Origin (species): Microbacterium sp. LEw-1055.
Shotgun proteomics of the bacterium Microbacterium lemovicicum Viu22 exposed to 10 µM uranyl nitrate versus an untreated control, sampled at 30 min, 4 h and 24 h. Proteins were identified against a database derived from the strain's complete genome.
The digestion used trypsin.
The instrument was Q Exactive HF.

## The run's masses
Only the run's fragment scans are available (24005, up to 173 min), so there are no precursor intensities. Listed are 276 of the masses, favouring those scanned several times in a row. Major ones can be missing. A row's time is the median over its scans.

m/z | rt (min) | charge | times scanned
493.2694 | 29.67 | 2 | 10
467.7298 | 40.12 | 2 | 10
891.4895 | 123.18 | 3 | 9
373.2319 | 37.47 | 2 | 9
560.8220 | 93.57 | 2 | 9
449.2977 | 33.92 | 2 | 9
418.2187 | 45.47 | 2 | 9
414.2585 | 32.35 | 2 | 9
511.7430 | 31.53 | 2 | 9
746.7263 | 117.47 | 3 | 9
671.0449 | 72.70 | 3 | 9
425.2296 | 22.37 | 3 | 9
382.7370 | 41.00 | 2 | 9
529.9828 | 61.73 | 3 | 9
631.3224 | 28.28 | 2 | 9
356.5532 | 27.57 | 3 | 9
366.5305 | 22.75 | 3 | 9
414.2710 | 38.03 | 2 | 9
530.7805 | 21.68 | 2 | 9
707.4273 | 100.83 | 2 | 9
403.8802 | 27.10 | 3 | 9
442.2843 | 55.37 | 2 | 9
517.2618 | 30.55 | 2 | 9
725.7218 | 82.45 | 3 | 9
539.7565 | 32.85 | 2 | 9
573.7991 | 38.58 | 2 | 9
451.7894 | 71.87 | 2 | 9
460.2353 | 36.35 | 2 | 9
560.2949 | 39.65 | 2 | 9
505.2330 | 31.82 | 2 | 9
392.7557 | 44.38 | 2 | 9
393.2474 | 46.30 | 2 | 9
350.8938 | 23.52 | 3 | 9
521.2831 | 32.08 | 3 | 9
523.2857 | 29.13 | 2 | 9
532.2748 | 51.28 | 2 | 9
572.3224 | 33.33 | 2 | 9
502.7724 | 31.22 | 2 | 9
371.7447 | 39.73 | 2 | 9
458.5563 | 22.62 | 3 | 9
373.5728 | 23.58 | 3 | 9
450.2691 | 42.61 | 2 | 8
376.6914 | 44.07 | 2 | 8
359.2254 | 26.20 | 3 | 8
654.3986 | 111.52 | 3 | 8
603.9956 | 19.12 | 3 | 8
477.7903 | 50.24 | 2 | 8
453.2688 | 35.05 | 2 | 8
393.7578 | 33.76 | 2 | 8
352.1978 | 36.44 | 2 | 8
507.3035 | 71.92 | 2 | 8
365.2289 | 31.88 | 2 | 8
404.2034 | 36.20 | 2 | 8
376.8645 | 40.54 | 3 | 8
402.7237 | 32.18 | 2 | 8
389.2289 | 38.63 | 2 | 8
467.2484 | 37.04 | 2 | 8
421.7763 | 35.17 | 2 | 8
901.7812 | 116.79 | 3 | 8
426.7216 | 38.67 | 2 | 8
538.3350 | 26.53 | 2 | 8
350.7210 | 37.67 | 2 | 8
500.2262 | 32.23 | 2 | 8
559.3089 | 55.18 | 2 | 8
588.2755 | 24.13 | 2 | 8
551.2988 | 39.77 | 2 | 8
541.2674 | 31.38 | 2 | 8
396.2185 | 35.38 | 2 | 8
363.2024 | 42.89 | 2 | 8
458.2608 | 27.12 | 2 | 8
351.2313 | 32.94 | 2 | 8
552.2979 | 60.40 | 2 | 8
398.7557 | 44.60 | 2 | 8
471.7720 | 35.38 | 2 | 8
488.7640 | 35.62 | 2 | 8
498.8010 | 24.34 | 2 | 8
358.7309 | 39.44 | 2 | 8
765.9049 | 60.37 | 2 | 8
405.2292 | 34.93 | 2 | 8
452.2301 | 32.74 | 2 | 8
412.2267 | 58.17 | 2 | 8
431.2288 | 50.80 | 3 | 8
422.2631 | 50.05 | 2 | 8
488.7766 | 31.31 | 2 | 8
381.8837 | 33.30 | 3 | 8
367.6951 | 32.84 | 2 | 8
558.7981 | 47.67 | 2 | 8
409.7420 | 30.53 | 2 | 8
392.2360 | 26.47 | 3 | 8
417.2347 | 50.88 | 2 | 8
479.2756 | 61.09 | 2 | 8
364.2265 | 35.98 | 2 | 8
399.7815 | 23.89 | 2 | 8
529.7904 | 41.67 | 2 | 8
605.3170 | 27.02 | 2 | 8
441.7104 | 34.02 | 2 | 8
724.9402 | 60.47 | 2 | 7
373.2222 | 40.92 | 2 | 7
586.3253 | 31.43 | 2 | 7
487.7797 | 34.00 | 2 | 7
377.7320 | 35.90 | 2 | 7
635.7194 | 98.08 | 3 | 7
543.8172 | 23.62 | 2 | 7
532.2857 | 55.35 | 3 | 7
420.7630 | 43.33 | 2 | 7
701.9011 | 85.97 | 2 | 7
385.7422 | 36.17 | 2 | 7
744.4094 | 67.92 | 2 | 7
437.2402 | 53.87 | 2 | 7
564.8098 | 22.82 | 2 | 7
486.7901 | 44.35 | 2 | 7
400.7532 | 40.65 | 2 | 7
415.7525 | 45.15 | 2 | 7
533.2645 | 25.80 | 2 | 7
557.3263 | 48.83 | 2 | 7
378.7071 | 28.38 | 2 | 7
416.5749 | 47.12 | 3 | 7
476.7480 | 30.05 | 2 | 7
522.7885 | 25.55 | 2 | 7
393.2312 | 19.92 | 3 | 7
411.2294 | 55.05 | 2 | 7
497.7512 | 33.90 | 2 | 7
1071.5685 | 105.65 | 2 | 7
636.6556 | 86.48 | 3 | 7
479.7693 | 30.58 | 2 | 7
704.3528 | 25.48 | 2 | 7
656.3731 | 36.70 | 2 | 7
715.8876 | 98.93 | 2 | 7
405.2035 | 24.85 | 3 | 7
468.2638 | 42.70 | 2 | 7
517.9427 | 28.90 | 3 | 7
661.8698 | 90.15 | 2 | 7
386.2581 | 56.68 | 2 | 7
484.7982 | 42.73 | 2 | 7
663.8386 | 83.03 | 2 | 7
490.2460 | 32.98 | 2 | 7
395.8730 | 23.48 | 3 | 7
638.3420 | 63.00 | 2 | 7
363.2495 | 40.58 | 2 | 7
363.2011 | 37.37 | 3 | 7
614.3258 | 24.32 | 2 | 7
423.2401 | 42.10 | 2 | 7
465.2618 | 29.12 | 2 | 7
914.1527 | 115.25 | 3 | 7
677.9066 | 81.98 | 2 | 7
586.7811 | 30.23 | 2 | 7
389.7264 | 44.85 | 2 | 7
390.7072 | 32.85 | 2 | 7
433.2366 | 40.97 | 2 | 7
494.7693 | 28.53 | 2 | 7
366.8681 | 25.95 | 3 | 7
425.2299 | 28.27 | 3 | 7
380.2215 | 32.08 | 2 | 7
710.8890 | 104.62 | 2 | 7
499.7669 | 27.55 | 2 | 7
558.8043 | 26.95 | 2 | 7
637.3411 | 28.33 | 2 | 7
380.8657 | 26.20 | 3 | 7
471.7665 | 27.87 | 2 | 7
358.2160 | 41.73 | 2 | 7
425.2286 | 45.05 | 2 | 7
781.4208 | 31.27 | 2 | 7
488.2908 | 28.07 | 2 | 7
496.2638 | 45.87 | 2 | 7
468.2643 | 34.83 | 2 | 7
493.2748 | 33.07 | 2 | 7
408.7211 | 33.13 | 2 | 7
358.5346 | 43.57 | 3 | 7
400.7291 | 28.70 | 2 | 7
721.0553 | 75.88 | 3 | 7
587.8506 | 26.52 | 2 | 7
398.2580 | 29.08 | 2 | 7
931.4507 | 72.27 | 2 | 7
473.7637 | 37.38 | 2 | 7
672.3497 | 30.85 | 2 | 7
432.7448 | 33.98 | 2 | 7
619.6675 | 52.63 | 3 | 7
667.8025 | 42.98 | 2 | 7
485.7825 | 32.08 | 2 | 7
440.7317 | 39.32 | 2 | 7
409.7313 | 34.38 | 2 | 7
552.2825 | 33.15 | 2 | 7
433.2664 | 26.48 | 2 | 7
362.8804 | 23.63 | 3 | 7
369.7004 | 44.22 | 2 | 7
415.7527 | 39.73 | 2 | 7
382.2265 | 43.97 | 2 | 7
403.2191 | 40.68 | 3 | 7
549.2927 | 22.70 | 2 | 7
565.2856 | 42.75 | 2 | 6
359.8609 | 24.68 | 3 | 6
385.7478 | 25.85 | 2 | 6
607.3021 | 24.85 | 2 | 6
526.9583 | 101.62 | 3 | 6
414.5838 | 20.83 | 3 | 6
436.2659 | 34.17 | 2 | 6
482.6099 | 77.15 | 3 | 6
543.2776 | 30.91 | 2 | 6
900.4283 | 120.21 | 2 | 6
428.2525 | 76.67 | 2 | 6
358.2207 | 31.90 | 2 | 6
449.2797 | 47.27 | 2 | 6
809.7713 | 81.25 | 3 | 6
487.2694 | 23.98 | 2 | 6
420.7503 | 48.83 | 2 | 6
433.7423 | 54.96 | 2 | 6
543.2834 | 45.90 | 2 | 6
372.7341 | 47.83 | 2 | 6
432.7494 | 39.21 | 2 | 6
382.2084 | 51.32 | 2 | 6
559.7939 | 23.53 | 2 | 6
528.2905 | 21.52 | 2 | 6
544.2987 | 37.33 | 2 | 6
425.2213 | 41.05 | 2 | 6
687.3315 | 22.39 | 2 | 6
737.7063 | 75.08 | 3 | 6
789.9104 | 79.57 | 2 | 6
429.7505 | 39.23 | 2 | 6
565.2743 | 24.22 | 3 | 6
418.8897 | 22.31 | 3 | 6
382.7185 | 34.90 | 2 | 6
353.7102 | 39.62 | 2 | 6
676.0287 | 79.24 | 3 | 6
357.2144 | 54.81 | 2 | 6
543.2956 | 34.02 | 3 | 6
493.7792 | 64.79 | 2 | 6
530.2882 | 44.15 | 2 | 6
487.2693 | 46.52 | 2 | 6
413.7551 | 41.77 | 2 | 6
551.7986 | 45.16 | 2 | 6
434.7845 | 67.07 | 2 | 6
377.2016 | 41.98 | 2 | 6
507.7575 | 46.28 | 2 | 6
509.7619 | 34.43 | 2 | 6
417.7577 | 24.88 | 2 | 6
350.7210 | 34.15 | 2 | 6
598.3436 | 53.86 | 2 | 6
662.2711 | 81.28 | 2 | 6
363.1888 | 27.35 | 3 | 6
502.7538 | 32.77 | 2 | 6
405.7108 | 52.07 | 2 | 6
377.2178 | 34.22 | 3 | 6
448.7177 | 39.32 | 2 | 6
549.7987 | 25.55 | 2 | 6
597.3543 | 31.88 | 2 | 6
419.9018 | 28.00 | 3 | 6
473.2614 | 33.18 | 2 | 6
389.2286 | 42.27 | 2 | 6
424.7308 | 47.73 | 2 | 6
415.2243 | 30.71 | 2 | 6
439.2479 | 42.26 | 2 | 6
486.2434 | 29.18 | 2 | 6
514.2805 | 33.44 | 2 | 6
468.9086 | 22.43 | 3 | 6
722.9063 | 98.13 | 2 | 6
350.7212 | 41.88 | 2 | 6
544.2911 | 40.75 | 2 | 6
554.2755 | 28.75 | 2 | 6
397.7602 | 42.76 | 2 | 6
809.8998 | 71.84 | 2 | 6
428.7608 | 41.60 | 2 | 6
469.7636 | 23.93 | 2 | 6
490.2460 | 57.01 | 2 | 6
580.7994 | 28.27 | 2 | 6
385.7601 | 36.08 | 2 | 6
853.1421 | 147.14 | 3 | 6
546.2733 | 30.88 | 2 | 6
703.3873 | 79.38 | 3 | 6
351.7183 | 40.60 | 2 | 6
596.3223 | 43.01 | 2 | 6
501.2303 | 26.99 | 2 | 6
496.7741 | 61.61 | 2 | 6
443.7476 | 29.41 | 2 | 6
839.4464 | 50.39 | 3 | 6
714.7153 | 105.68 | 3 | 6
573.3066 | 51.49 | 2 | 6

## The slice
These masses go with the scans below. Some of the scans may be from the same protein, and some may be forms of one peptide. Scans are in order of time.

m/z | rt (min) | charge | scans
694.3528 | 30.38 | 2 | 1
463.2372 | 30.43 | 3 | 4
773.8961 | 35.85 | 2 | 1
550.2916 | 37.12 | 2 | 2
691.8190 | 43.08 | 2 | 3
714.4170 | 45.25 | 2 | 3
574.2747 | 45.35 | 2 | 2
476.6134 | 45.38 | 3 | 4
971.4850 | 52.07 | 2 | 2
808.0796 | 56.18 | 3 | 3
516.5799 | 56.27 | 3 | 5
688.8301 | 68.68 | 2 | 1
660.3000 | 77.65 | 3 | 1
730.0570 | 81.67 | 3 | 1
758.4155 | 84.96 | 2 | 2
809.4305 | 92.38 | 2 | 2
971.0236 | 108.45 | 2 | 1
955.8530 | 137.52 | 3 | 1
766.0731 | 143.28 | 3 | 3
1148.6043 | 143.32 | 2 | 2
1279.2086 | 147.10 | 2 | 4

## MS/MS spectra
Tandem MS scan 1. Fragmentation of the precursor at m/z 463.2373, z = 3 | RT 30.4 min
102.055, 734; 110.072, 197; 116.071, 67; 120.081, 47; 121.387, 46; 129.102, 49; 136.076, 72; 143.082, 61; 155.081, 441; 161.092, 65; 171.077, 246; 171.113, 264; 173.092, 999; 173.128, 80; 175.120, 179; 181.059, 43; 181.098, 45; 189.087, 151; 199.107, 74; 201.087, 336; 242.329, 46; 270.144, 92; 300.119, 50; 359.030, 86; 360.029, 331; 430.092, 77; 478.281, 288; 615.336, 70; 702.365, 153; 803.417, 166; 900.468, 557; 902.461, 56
Putative IDs: {"AESTVPTSHGVFR": "99%"}
Peak annotations:
* 173.092 = a2
* 102.055 = imm(E)
* 900.468 = y8
* 201.087 = b2
* 478.281 = y4
* 171.113 = int. PT-CO
* 171.077 = int. ST-H2O
* 110.072 = imm(H)
* 175.120 = y1
* 803.417 = y7
* 702.365 = y6
* 189.087 = int. ST
* 199.107 = int. PT
* 615.336 = y5
* 161.092 = int. ST-CO
* 120.081 = imm(F)
* 181.098 = int. PT-H2O

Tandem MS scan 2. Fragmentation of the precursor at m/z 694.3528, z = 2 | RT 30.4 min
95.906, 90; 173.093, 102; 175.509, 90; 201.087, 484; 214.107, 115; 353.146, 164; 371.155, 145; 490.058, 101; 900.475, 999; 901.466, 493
Putative IDs: {"AESTVPTSHGVFR": "60%"}
Peak annotations:
* 900.475 = y8
* 201.087 = b2
* 371.155 = b4-H2O
* 173.093 = a2

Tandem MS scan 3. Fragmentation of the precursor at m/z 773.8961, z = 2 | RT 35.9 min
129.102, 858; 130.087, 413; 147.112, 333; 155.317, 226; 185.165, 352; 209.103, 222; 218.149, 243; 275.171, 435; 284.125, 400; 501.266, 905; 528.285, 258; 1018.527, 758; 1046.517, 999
Putative IDs: {"LVDDYRGAGVPEGAK": "90%"}
Peak annotations:
* 1046.517 = b10
* 501.266 = y5
* 129.102 = y1-H2O
* 1018.527 = a10
* 275.171 = y3
* 130.087 = y1-NH3
* 284.125 = int. PEG
* 185.165 = a2
* 147.112 = y1
* 218.149 = y2

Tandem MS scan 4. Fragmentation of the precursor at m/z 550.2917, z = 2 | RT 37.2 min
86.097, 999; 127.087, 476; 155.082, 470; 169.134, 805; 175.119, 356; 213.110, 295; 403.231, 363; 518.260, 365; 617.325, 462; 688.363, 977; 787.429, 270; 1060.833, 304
Putative IDs: {"GTGPVAVDVER": "99%"}
Source protein: Ribonuclease D (RSA3_13040, A0A147F586, Microbacterium testaceum)
Peak annotations:
* 688.363 = y6
* 127.087 = int. GP-CO
* 155.082 = int. GP
* 617.325 = y5
* 518.260 = y4
* 403.231 = y3
* 175.119 = y1
* 787.429 = y7

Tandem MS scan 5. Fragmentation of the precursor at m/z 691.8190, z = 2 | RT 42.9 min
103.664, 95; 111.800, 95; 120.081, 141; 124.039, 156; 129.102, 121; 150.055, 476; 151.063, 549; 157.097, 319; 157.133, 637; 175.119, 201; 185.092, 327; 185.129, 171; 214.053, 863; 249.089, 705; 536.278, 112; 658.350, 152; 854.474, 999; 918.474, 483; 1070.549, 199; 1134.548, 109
Putative IDs: {"TM[Oxidation]TDPVADM[Oxidation]LTR": "90%"}
Source protein: Small ribosomal subunit protein uS8 (rpsH, A0A147EWJ9, Microbacterium testaceum)
Peak annotations:
* 854.474 = y8-CH4SO
* 249.089 = b2
* 918.474 = y8
* 185.092 = b2-CH4SO
* 175.119 = y1
* 1070.549 = y10-CH4SO
* 658.350 = y6-CH4SO
* 536.278 = y4
* 1134.548 = y10

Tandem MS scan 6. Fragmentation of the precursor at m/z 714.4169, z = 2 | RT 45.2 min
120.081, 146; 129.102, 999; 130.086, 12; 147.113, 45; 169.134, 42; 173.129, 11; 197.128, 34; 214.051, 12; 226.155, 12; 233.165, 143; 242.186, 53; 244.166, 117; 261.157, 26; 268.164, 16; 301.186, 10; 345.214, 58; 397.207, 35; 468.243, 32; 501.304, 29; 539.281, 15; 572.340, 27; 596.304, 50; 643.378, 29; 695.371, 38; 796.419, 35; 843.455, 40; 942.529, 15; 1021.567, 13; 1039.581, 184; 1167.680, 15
Putative IDs: {"FLKPVAEAAGVTPK": "99%"}
Peak annotations:
* 129.102 = y1-H2O
* 1039.581 = y11
* 120.081 = imm(F)
* 233.165 = a2
* 244.166 = y2
* 345.214 = y3
* 147.113 = y1
* 843.455 = y9
* 397.207 = int. PVAE
* 468.243 = int. PVAEA
* 501.304 = y5
* 643.378 = y7
* 572.340 = y6
* 261.157 = b2
* 268.164 = int. PVA
* 942.529 = y10
* 1167.680 = y12
* 539.281 = int. PVAEAA
* 1021.567 = y11-H2O
* 226.155 = y2-H2O
* 130.086 = y1-NH3

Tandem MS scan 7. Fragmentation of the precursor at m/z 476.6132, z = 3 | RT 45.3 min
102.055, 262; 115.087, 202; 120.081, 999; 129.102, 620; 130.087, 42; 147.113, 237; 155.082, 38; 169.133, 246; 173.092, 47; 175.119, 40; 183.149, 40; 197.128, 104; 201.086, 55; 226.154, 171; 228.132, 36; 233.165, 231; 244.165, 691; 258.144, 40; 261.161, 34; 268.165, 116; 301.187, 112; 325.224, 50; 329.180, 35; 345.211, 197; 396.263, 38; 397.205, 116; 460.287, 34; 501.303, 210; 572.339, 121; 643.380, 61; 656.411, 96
Same neutral mass as scan 6, in a different charge state and at about the same time. Recurring here: scan 6's b2, y1, y2, y3, y5, y6 and y7.
Putative IDs: {"FLKPVAEAAGVTPK": "99%"}
Peak annotations:
* 120.081 = imm(F)
* 244.165 = y2
* 129.102 = y1-H2O
* 102.055 = imm(E)
* 169.133 = int. PV-CO
* 147.113 = y1
* 233.165 = a2
* 501.303 = y5
* 345.211 = y3
* 226.154 = y2-H2O
* 572.339 = y6
* 397.205 = int. PVAE
* 268.165 = int. PVA
* 197.128 = int. PV
* 656.411 = b6
* 643.380 = y7
* 201.086 = int. AE
* 325.224 = int. KPV
* 173.092 = int. AE-CO
* 130.087 = y1-NH3
* 258.144 = int. GVT
* 396.263 = int. KPVA
* 228.132 = int. AGV
* 329.180 = int. AGVT
* 261.161 = b2

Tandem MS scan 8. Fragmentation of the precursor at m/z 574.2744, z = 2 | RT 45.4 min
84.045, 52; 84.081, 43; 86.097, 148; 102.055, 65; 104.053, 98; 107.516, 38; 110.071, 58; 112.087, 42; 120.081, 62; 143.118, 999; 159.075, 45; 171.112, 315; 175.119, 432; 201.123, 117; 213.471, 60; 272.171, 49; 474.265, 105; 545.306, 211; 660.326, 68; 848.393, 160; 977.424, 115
Putative IDs: {"AVEGMDAALDR": "99%"}
Peak annotations:
* 143.118 = a2
* 175.119 = y1
* 171.112 = b2
* 545.306 = y5
* 848.393 = y8
* 86.097 = imm(L/I)
* 977.424 = y9
* 474.265 = y4
* 104.053 = imm(M)
* 660.326 = y6
* 102.055 = imm(E)
* 84.045 = imm(E-H2O)
* 112.087 = imm(R-NH3)

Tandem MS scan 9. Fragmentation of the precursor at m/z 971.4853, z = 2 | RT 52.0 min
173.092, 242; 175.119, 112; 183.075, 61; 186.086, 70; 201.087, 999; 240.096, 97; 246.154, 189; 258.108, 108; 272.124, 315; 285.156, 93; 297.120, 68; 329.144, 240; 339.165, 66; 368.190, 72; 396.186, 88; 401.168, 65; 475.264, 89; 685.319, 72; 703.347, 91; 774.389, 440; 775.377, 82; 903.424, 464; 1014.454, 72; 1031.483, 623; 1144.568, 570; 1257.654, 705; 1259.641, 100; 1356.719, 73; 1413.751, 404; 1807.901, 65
Putative IDs: {"AEAEQGVLLQEANNTQAR": "99%"}
Peak annotations:
* 201.087 = b2
* 1257.654 = y11
* 1031.483 = y9
* 1144.568 = y10
* 903.424 = y8
* 774.389 = y7
* 1413.751 = y13
* 272.124 = b3
* 173.092 = a2
* 329.144 = int. AEQ
* 246.154 = y2
* 175.119 = y1
* 258.108 = int. EQ
* 240.096 = int. EQ-H2O
* 285.156 = int. QGV
* 703.347 = y6
* 475.264 = y4
* 1356.719 = y12
* 685.319 = b7
* 1014.454 = y9-NH3
* 186.086 = int. QG
* 401.168 = b4
* 183.075 = b2-H2O

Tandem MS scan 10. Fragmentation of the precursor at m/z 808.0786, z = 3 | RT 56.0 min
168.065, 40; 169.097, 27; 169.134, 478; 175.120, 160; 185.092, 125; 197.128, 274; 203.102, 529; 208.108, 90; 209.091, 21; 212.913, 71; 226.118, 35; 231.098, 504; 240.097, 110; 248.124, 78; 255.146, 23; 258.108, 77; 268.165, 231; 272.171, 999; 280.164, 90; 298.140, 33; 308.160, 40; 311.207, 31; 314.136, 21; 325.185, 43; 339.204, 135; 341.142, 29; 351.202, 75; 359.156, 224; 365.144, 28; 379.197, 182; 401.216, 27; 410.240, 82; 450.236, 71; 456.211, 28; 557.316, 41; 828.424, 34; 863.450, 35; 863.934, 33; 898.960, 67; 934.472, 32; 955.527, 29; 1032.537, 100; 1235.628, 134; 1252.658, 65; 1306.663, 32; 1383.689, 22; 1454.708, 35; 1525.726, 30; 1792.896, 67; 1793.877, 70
Putative IDs: {"TEQPVAAATTEAPAEVVAEREPR": "99%"}
Peak annotations:
* 272.171 = y2
* 203.102 = a2
* 231.098 = b2
* 169.134 = int. PV-CO
* 197.128 = int. PV
* 268.165 = int. PVA
* 359.156 = b3
* 379.197 = y6++
* 175.120 = y1
* 339.204 = int. PVAA
* 1235.628 = y11-NH3
* 240.097 = int. EQ-H2O
* 1032.537 = y20++
* 410.240 = int. PVAAA
* 258.108 = int. EQ
* 898.960 = y17++
* 1252.658 = y11
* 325.185 = int. QPV
* 557.316 = y4
* 226.118 = int. QP
* 863.450 = y16++
* 298.140 = int. EAP
* 1306.663 = y12-NH3
* 934.472 = y18++
* 341.142 = b3-H2O
* 955.527 = y8
* 456.211 = b4
* 169.097 = int. AP
* 401.216 = y3
* 255.146 = y2-NH3

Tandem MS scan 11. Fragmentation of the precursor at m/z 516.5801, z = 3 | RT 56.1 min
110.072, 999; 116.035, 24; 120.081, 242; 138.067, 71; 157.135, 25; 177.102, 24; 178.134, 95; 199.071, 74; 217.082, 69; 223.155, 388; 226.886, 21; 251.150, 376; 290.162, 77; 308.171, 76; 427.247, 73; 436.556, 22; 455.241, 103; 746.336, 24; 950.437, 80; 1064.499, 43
Putative IDs: {"HLGFPFRTEDNQS": "90%"}
Peak annotations:
* 110.072 = imm(H)
* 223.155 = a2
* 251.150 = b2
* 120.081 = imm(F)
* 455.241 = b4
* 290.162 = b3-H2O
* 308.171 = b3
* 427.247 = a4
* 217.082 = y2-NH3

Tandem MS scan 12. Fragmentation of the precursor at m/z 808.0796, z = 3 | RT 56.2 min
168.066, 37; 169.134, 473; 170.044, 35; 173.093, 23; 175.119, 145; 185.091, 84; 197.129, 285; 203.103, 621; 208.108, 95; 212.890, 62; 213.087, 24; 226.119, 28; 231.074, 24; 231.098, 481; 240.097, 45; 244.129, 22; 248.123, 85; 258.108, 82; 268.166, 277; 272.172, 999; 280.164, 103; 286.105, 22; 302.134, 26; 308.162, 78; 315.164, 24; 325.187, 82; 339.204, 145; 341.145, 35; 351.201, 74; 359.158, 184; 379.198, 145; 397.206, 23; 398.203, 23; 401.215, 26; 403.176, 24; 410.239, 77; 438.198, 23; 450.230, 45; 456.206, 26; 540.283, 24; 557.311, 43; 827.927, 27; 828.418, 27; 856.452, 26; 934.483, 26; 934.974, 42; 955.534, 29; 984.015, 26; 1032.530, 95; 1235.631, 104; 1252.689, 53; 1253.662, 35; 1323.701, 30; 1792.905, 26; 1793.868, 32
The same precursor as scan 10 and at about the same time. Shared peaks include that scan's y1, y2, y3, y4, y6++, y8, y18++ and y20++.
Putative IDs: {"TEQPVAAATTEAPAEVVAEREPR": "99%"}
Peak annotations:
* 272.172 = y2
* 203.103 = a2
* 231.098 = b2
* 169.134 = int. PV-CO
* 197.129 = int. PV
* 268.166 = int. PVA
* 359.158 = b3
* 339.204 = int. PVAA
* 175.119 = y1
* 379.198 = y6++
* 1235.631 = y11-NH3
* 1032.530 = y20++
* 325.187 = int. QPV
* 258.108 = int. EQ
* 410.239 = int. PVAAA
* 1252.689 = y11
* 240.097 = int. EQ-H2O
* 557.311 = y4
* 341.145 = b3-H2O
* 1323.701 = y12
* 955.534 = y8
* 226.119 = int. QP
* 827.927 = y15++
* 302.134 = int. TEA
* 456.206 = b4
* 984.015 = y19++
* 856.452 = y7
* 401.215 = y3
* 934.483 = y18++
* 213.087 = b2-H2O
* 315.164 = int. AAAT
* 540.283 = y4-NH3
* 438.198 = b4-H2O
* 173.093 = int. AT
* 397.206 = int. PAEV
* 244.129 = int. AAT

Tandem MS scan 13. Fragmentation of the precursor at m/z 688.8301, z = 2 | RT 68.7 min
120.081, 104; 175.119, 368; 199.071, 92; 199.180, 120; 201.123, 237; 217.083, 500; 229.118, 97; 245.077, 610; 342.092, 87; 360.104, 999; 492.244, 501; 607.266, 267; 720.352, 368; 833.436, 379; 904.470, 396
Putative IDs: {"DEDLALIDTSER": "99%"}
Peak annotations:
* 360.104 = b3
* 245.077 = b2
* 492.244 = y4
* 217.083 = a2
* 904.470 = y8
* 833.436 = y7
* 175.119 = y1
* 720.352 = y6
* 607.266 = y5
* 201.123 = int. DL-CO
* 229.118 = int. DL
* 342.092 = b3-H2O

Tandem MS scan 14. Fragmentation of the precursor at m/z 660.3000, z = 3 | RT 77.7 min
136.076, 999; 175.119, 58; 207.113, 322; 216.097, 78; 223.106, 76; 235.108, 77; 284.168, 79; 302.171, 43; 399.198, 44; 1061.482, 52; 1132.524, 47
Putative IDs: {"YASYTNFAGSIEEFDHK": "90%"}
Peak annotations:
* 136.076 = imm(Y)
* 207.113 = a2
* 284.168 = y2
* 216.097 = int. TN
* 235.108 = b2
* 1061.482 = y9
* 1132.524 = y10
* 399.198 = y3

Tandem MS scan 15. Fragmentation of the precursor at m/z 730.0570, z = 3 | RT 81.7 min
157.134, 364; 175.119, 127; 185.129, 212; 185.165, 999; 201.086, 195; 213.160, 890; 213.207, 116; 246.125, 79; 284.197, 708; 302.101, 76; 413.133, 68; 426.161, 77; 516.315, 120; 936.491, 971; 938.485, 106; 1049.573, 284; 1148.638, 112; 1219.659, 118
Putative IDs: {"VIAIAEEGDAAVLPHADEVLR": "90%"}
Peak annotations:
* 185.165 = a2
* 936.491 = y8
* 213.160 = b2
* 284.197 = b3
* 157.134 = int. IA-CO
* 1049.573 = y9
* 185.129 = int. IA
* 201.086 = int. AE
* 175.119 = y1
* 516.315 = y4
* 1148.638 = y10
* 302.101 = int. EGD

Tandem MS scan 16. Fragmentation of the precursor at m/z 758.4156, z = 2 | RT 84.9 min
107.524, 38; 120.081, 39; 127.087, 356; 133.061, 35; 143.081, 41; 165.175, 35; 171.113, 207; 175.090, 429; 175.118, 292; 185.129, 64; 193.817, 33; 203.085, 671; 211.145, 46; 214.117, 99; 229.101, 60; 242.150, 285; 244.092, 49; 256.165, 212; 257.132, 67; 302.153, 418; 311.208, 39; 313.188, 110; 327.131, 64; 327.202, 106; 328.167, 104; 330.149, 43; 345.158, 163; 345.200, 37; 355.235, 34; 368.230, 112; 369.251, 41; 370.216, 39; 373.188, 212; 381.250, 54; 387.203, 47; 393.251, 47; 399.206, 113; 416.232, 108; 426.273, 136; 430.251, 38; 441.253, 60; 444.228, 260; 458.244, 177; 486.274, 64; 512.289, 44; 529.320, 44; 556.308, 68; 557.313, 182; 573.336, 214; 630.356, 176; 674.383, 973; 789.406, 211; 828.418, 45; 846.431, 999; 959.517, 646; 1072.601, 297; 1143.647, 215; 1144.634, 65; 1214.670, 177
Putative IDs: {"AMVAALLGDTPSTLR": "99%"}
Peak annotations:
* 846.431 = y8
* 674.383 = y6
* 203.085 = b2
* 959.517 = y9
* 175.090 = a2
* 302.153 = b3
* 1072.601 = y10
* 175.118 = y1
* 242.150 = int. VAA
* 444.228 = b5
* 1143.647 = y11
* 573.336 = y5
* 256.165 = int. AAL
* 373.188 = b4
* 789.406 = y7
* 171.113 = int. VA
* 557.313 = b6
* 1214.670 = y12
* 416.232 = a5
* 556.308 = y5-NH3
* 185.129 = int. AL
* 828.418 = y8-H2O
* 529.320 = a6
* 369.251 = int. AALL
* 143.081 = int. AA
* 355.235 = int. VAAL

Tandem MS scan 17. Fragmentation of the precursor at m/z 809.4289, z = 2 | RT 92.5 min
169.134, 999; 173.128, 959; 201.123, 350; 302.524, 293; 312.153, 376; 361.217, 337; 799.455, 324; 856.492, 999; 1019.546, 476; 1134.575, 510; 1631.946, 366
Putative IDs: {"SLSPVDYGPILDSVR": "90%"}
Source protein: Alpha-ketoacid dehydrogenase subunit beta (DC432_11515, A0A147F0U9, Microbacterium testaceum)
Peak annotations:
* 856.492 = y8
* 173.128 = a2
* 1134.575 = y10
* 1019.546 = y9
* 312.153 = int. PVD
* 201.123 = b2
* 361.217 = y3

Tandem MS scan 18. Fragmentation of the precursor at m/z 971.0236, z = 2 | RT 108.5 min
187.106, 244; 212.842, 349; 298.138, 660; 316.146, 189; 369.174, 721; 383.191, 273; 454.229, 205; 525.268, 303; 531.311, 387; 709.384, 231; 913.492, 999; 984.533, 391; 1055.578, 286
Putative IDs: {"DVTAIC[Carbamidomethyl]LLAAPEGVAAIEK": "90%"}
Peak annotations:
* 913.492 = y9
* 369.174 = b4-H2O
* 298.138 = b3-H2O
* 984.533 = y10
* 531.311 = y5
* 525.268 = int. PEGVAA
* 1055.578 = y11
* 383.191 = int. PEGV
* 187.106 = a2
* 454.229 = int. PEGVA
* 316.146 = b3

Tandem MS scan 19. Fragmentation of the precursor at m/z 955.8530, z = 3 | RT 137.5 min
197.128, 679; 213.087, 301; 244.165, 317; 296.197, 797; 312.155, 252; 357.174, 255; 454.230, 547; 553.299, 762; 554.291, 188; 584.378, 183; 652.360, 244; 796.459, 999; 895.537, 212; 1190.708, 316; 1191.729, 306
Putative IDs: {"GFQQGIFVAEEIAGLDPVVVPDLQVPK": "60%"}
Peak annotations:
* 796.459 = y7
* 296.197 = int. PVV
* 553.299 = int. PDLQV
* 454.230 = int. PDLQ
* 244.165 = y2
* 1190.708 = y11
* 312.155 = int. DPV
* 895.537 = y8
* 584.378 = y5

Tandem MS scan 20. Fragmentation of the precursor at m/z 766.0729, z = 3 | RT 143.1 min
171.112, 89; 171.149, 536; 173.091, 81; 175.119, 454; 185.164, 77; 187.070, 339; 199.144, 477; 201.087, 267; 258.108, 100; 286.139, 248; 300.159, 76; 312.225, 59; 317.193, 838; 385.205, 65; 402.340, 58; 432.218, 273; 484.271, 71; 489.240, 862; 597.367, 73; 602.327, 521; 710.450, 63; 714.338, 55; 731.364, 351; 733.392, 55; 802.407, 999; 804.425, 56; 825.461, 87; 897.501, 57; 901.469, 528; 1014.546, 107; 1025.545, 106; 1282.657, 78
Putative IDs: {"VVIGDLLDAEGEALVAELGDAAR": "99%"}
Peak annotations:
* 802.407 = y8
* 489.240 = y5
* 317.193 = y3
* 171.149 = a2
* 901.469 = y9
* 602.327 = y6
* 199.144 = b2
* 175.119 = y1
* 731.364 = y7
* 187.070 = int. DA
* 432.218 = y4
* 201.087 = int. AE
* 286.139 = int. IGD
* 1014.546 = y10
* 1025.545 = b10
* 258.108 = int. AEG
* 171.112 = int. IG
* 825.461 = b8
* 173.091 = int. AE-CO
* 1282.657 = b13
* 597.367 = b6
* 484.271 = b5
* 385.205 = int. VIGD
* 710.450 = b7
* 312.225 = b3
* 714.338 = y7-NH3

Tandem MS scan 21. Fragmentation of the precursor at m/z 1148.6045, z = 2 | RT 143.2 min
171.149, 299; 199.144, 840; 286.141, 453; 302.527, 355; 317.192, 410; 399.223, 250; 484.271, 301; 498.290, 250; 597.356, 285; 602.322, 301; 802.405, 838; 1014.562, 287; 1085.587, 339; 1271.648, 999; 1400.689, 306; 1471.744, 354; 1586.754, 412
Same neutral mass as scan 20, at another charge and at about the same time. Recurring here: that scan's b2, b5, b6, y3, y6, y8 and y10.
Putative IDs: {"VVIGDLLDAEGEALVAELGDAAR": "99%"}
Peak annotations:
* 1271.648 = y13
* 199.144 = b2
* 802.405 = y8
* 1586.754 = y16
* 317.192 = y3
* 1471.744 = y15
* 1085.587 = y11
* 1400.689 = y14
* 602.322 = y6
* 484.271 = b5
* 171.149 = a2
* 1014.562 = y10
* 597.356 = b6
* 399.223 = int. IGDL

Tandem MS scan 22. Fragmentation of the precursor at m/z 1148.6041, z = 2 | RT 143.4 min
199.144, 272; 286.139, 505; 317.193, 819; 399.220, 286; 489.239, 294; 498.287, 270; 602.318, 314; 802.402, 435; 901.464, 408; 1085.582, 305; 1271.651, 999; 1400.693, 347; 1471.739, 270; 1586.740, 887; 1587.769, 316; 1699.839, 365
The same precursor as scan 21 and at about the same time. Shared peaks include scan 21's y3, y6, y8, y11, y13, y14, y15 and y16.
Putative IDs: {"VVIGDLLDAEGEALVAELGDAAR": "99%"}
Peak annotations:
* 1271.651 = y13
* 1586.740 = y16
* 317.193 = y3
* 286.139 = int. IGD
* 802.402 = y8
* 901.464 = y9
* 1699.839 = y17
* 1400.693 = y14
* 602.318 = y6
* 1085.582 = y11
* 489.239 = y5
* 399.220 = int. IGDL
* 199.144 = b2
* 1471.739 = y15

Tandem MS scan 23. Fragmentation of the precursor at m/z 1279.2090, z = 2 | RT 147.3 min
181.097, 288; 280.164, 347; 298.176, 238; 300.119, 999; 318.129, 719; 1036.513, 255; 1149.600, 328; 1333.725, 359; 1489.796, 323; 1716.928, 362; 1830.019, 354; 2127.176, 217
Putative IDs: {"STEIPTVLGGLGVAILSTSSGLLTDR": "85%"}
Source protein: a variant or close relative of Small ribosomal subunit protein uS8 (rpsH, A0A147EWJ9, Microbacterium testaceum)
Peak annotations:
* 300.119 = b3-H2O
* 318.129 = b3
* 1716.928 = y18
* 1333.725 = y13
* 1830.019 = y19
* 1149.600 = y11
* 1489.796 = y15
* 1036.513 = y10
* 2127.176 = y22

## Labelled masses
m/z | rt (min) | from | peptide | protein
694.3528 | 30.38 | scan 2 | AESTVPTSHGVFR (uncertain) | -
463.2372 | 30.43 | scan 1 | AESTVPTSHGVFR | -
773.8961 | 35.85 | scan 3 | LVDDYRGAGVPEGAK | -
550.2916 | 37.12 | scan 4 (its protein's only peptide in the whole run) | GTGPVAVDVER | Ribonuclease D (A0A147F586) (rests on one peptide)
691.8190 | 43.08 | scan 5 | TM[Oxidation]TDPVADM[Oxidation]LTR | rpsH
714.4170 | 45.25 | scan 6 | FLKPVAEAAGVTPK | -
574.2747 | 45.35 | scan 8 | AVEGMDAALDR | -
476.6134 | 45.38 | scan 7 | FLKPVAEAAGVTPK | -
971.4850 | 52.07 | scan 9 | AEAEQGVLLQEANNTQAR | -
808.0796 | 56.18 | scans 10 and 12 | TEQPVAAATTEAPAEVVAEREPR | -
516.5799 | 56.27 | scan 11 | HLGFPFRTEDNQS | -
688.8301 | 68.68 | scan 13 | DEDLALIDTSER | -
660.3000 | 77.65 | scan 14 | YASYTNFAGSIEEFDHK | -
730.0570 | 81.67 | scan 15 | VIAIAEEGDAAVLPHADEVLR | -
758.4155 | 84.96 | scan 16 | AMVAALLGDTPSTLR | -
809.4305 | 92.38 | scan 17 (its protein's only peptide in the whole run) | SLSPVDYGPILDSVR | Alpha-ketoacid dehydrogenase subunit beta (A0A147F0U9) (rests on one peptide)
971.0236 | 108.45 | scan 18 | DVTAIC[Carbamidomethyl]LLAAPEGVAAIEK | -
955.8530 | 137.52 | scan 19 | GFQQGIFVAEEIAGLDPVVVPDLQVPK (uncertain) | -
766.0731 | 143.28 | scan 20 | VVIGDLLDAEGEALVAELGDAAR | -
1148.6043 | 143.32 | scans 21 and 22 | VVIGDLLDAEGEALVAELGDAAR | -
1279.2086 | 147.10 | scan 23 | STEIPTVLGGLGVAILSTSSGLLTDR | a variant or close relative of rpsH

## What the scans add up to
- Scans 5 and 23: 2 peptides of Small ribosomal subunit protein uS8 (rpsH, A0A147EWJ9, Microbacterium testaceum) or of its close relatives.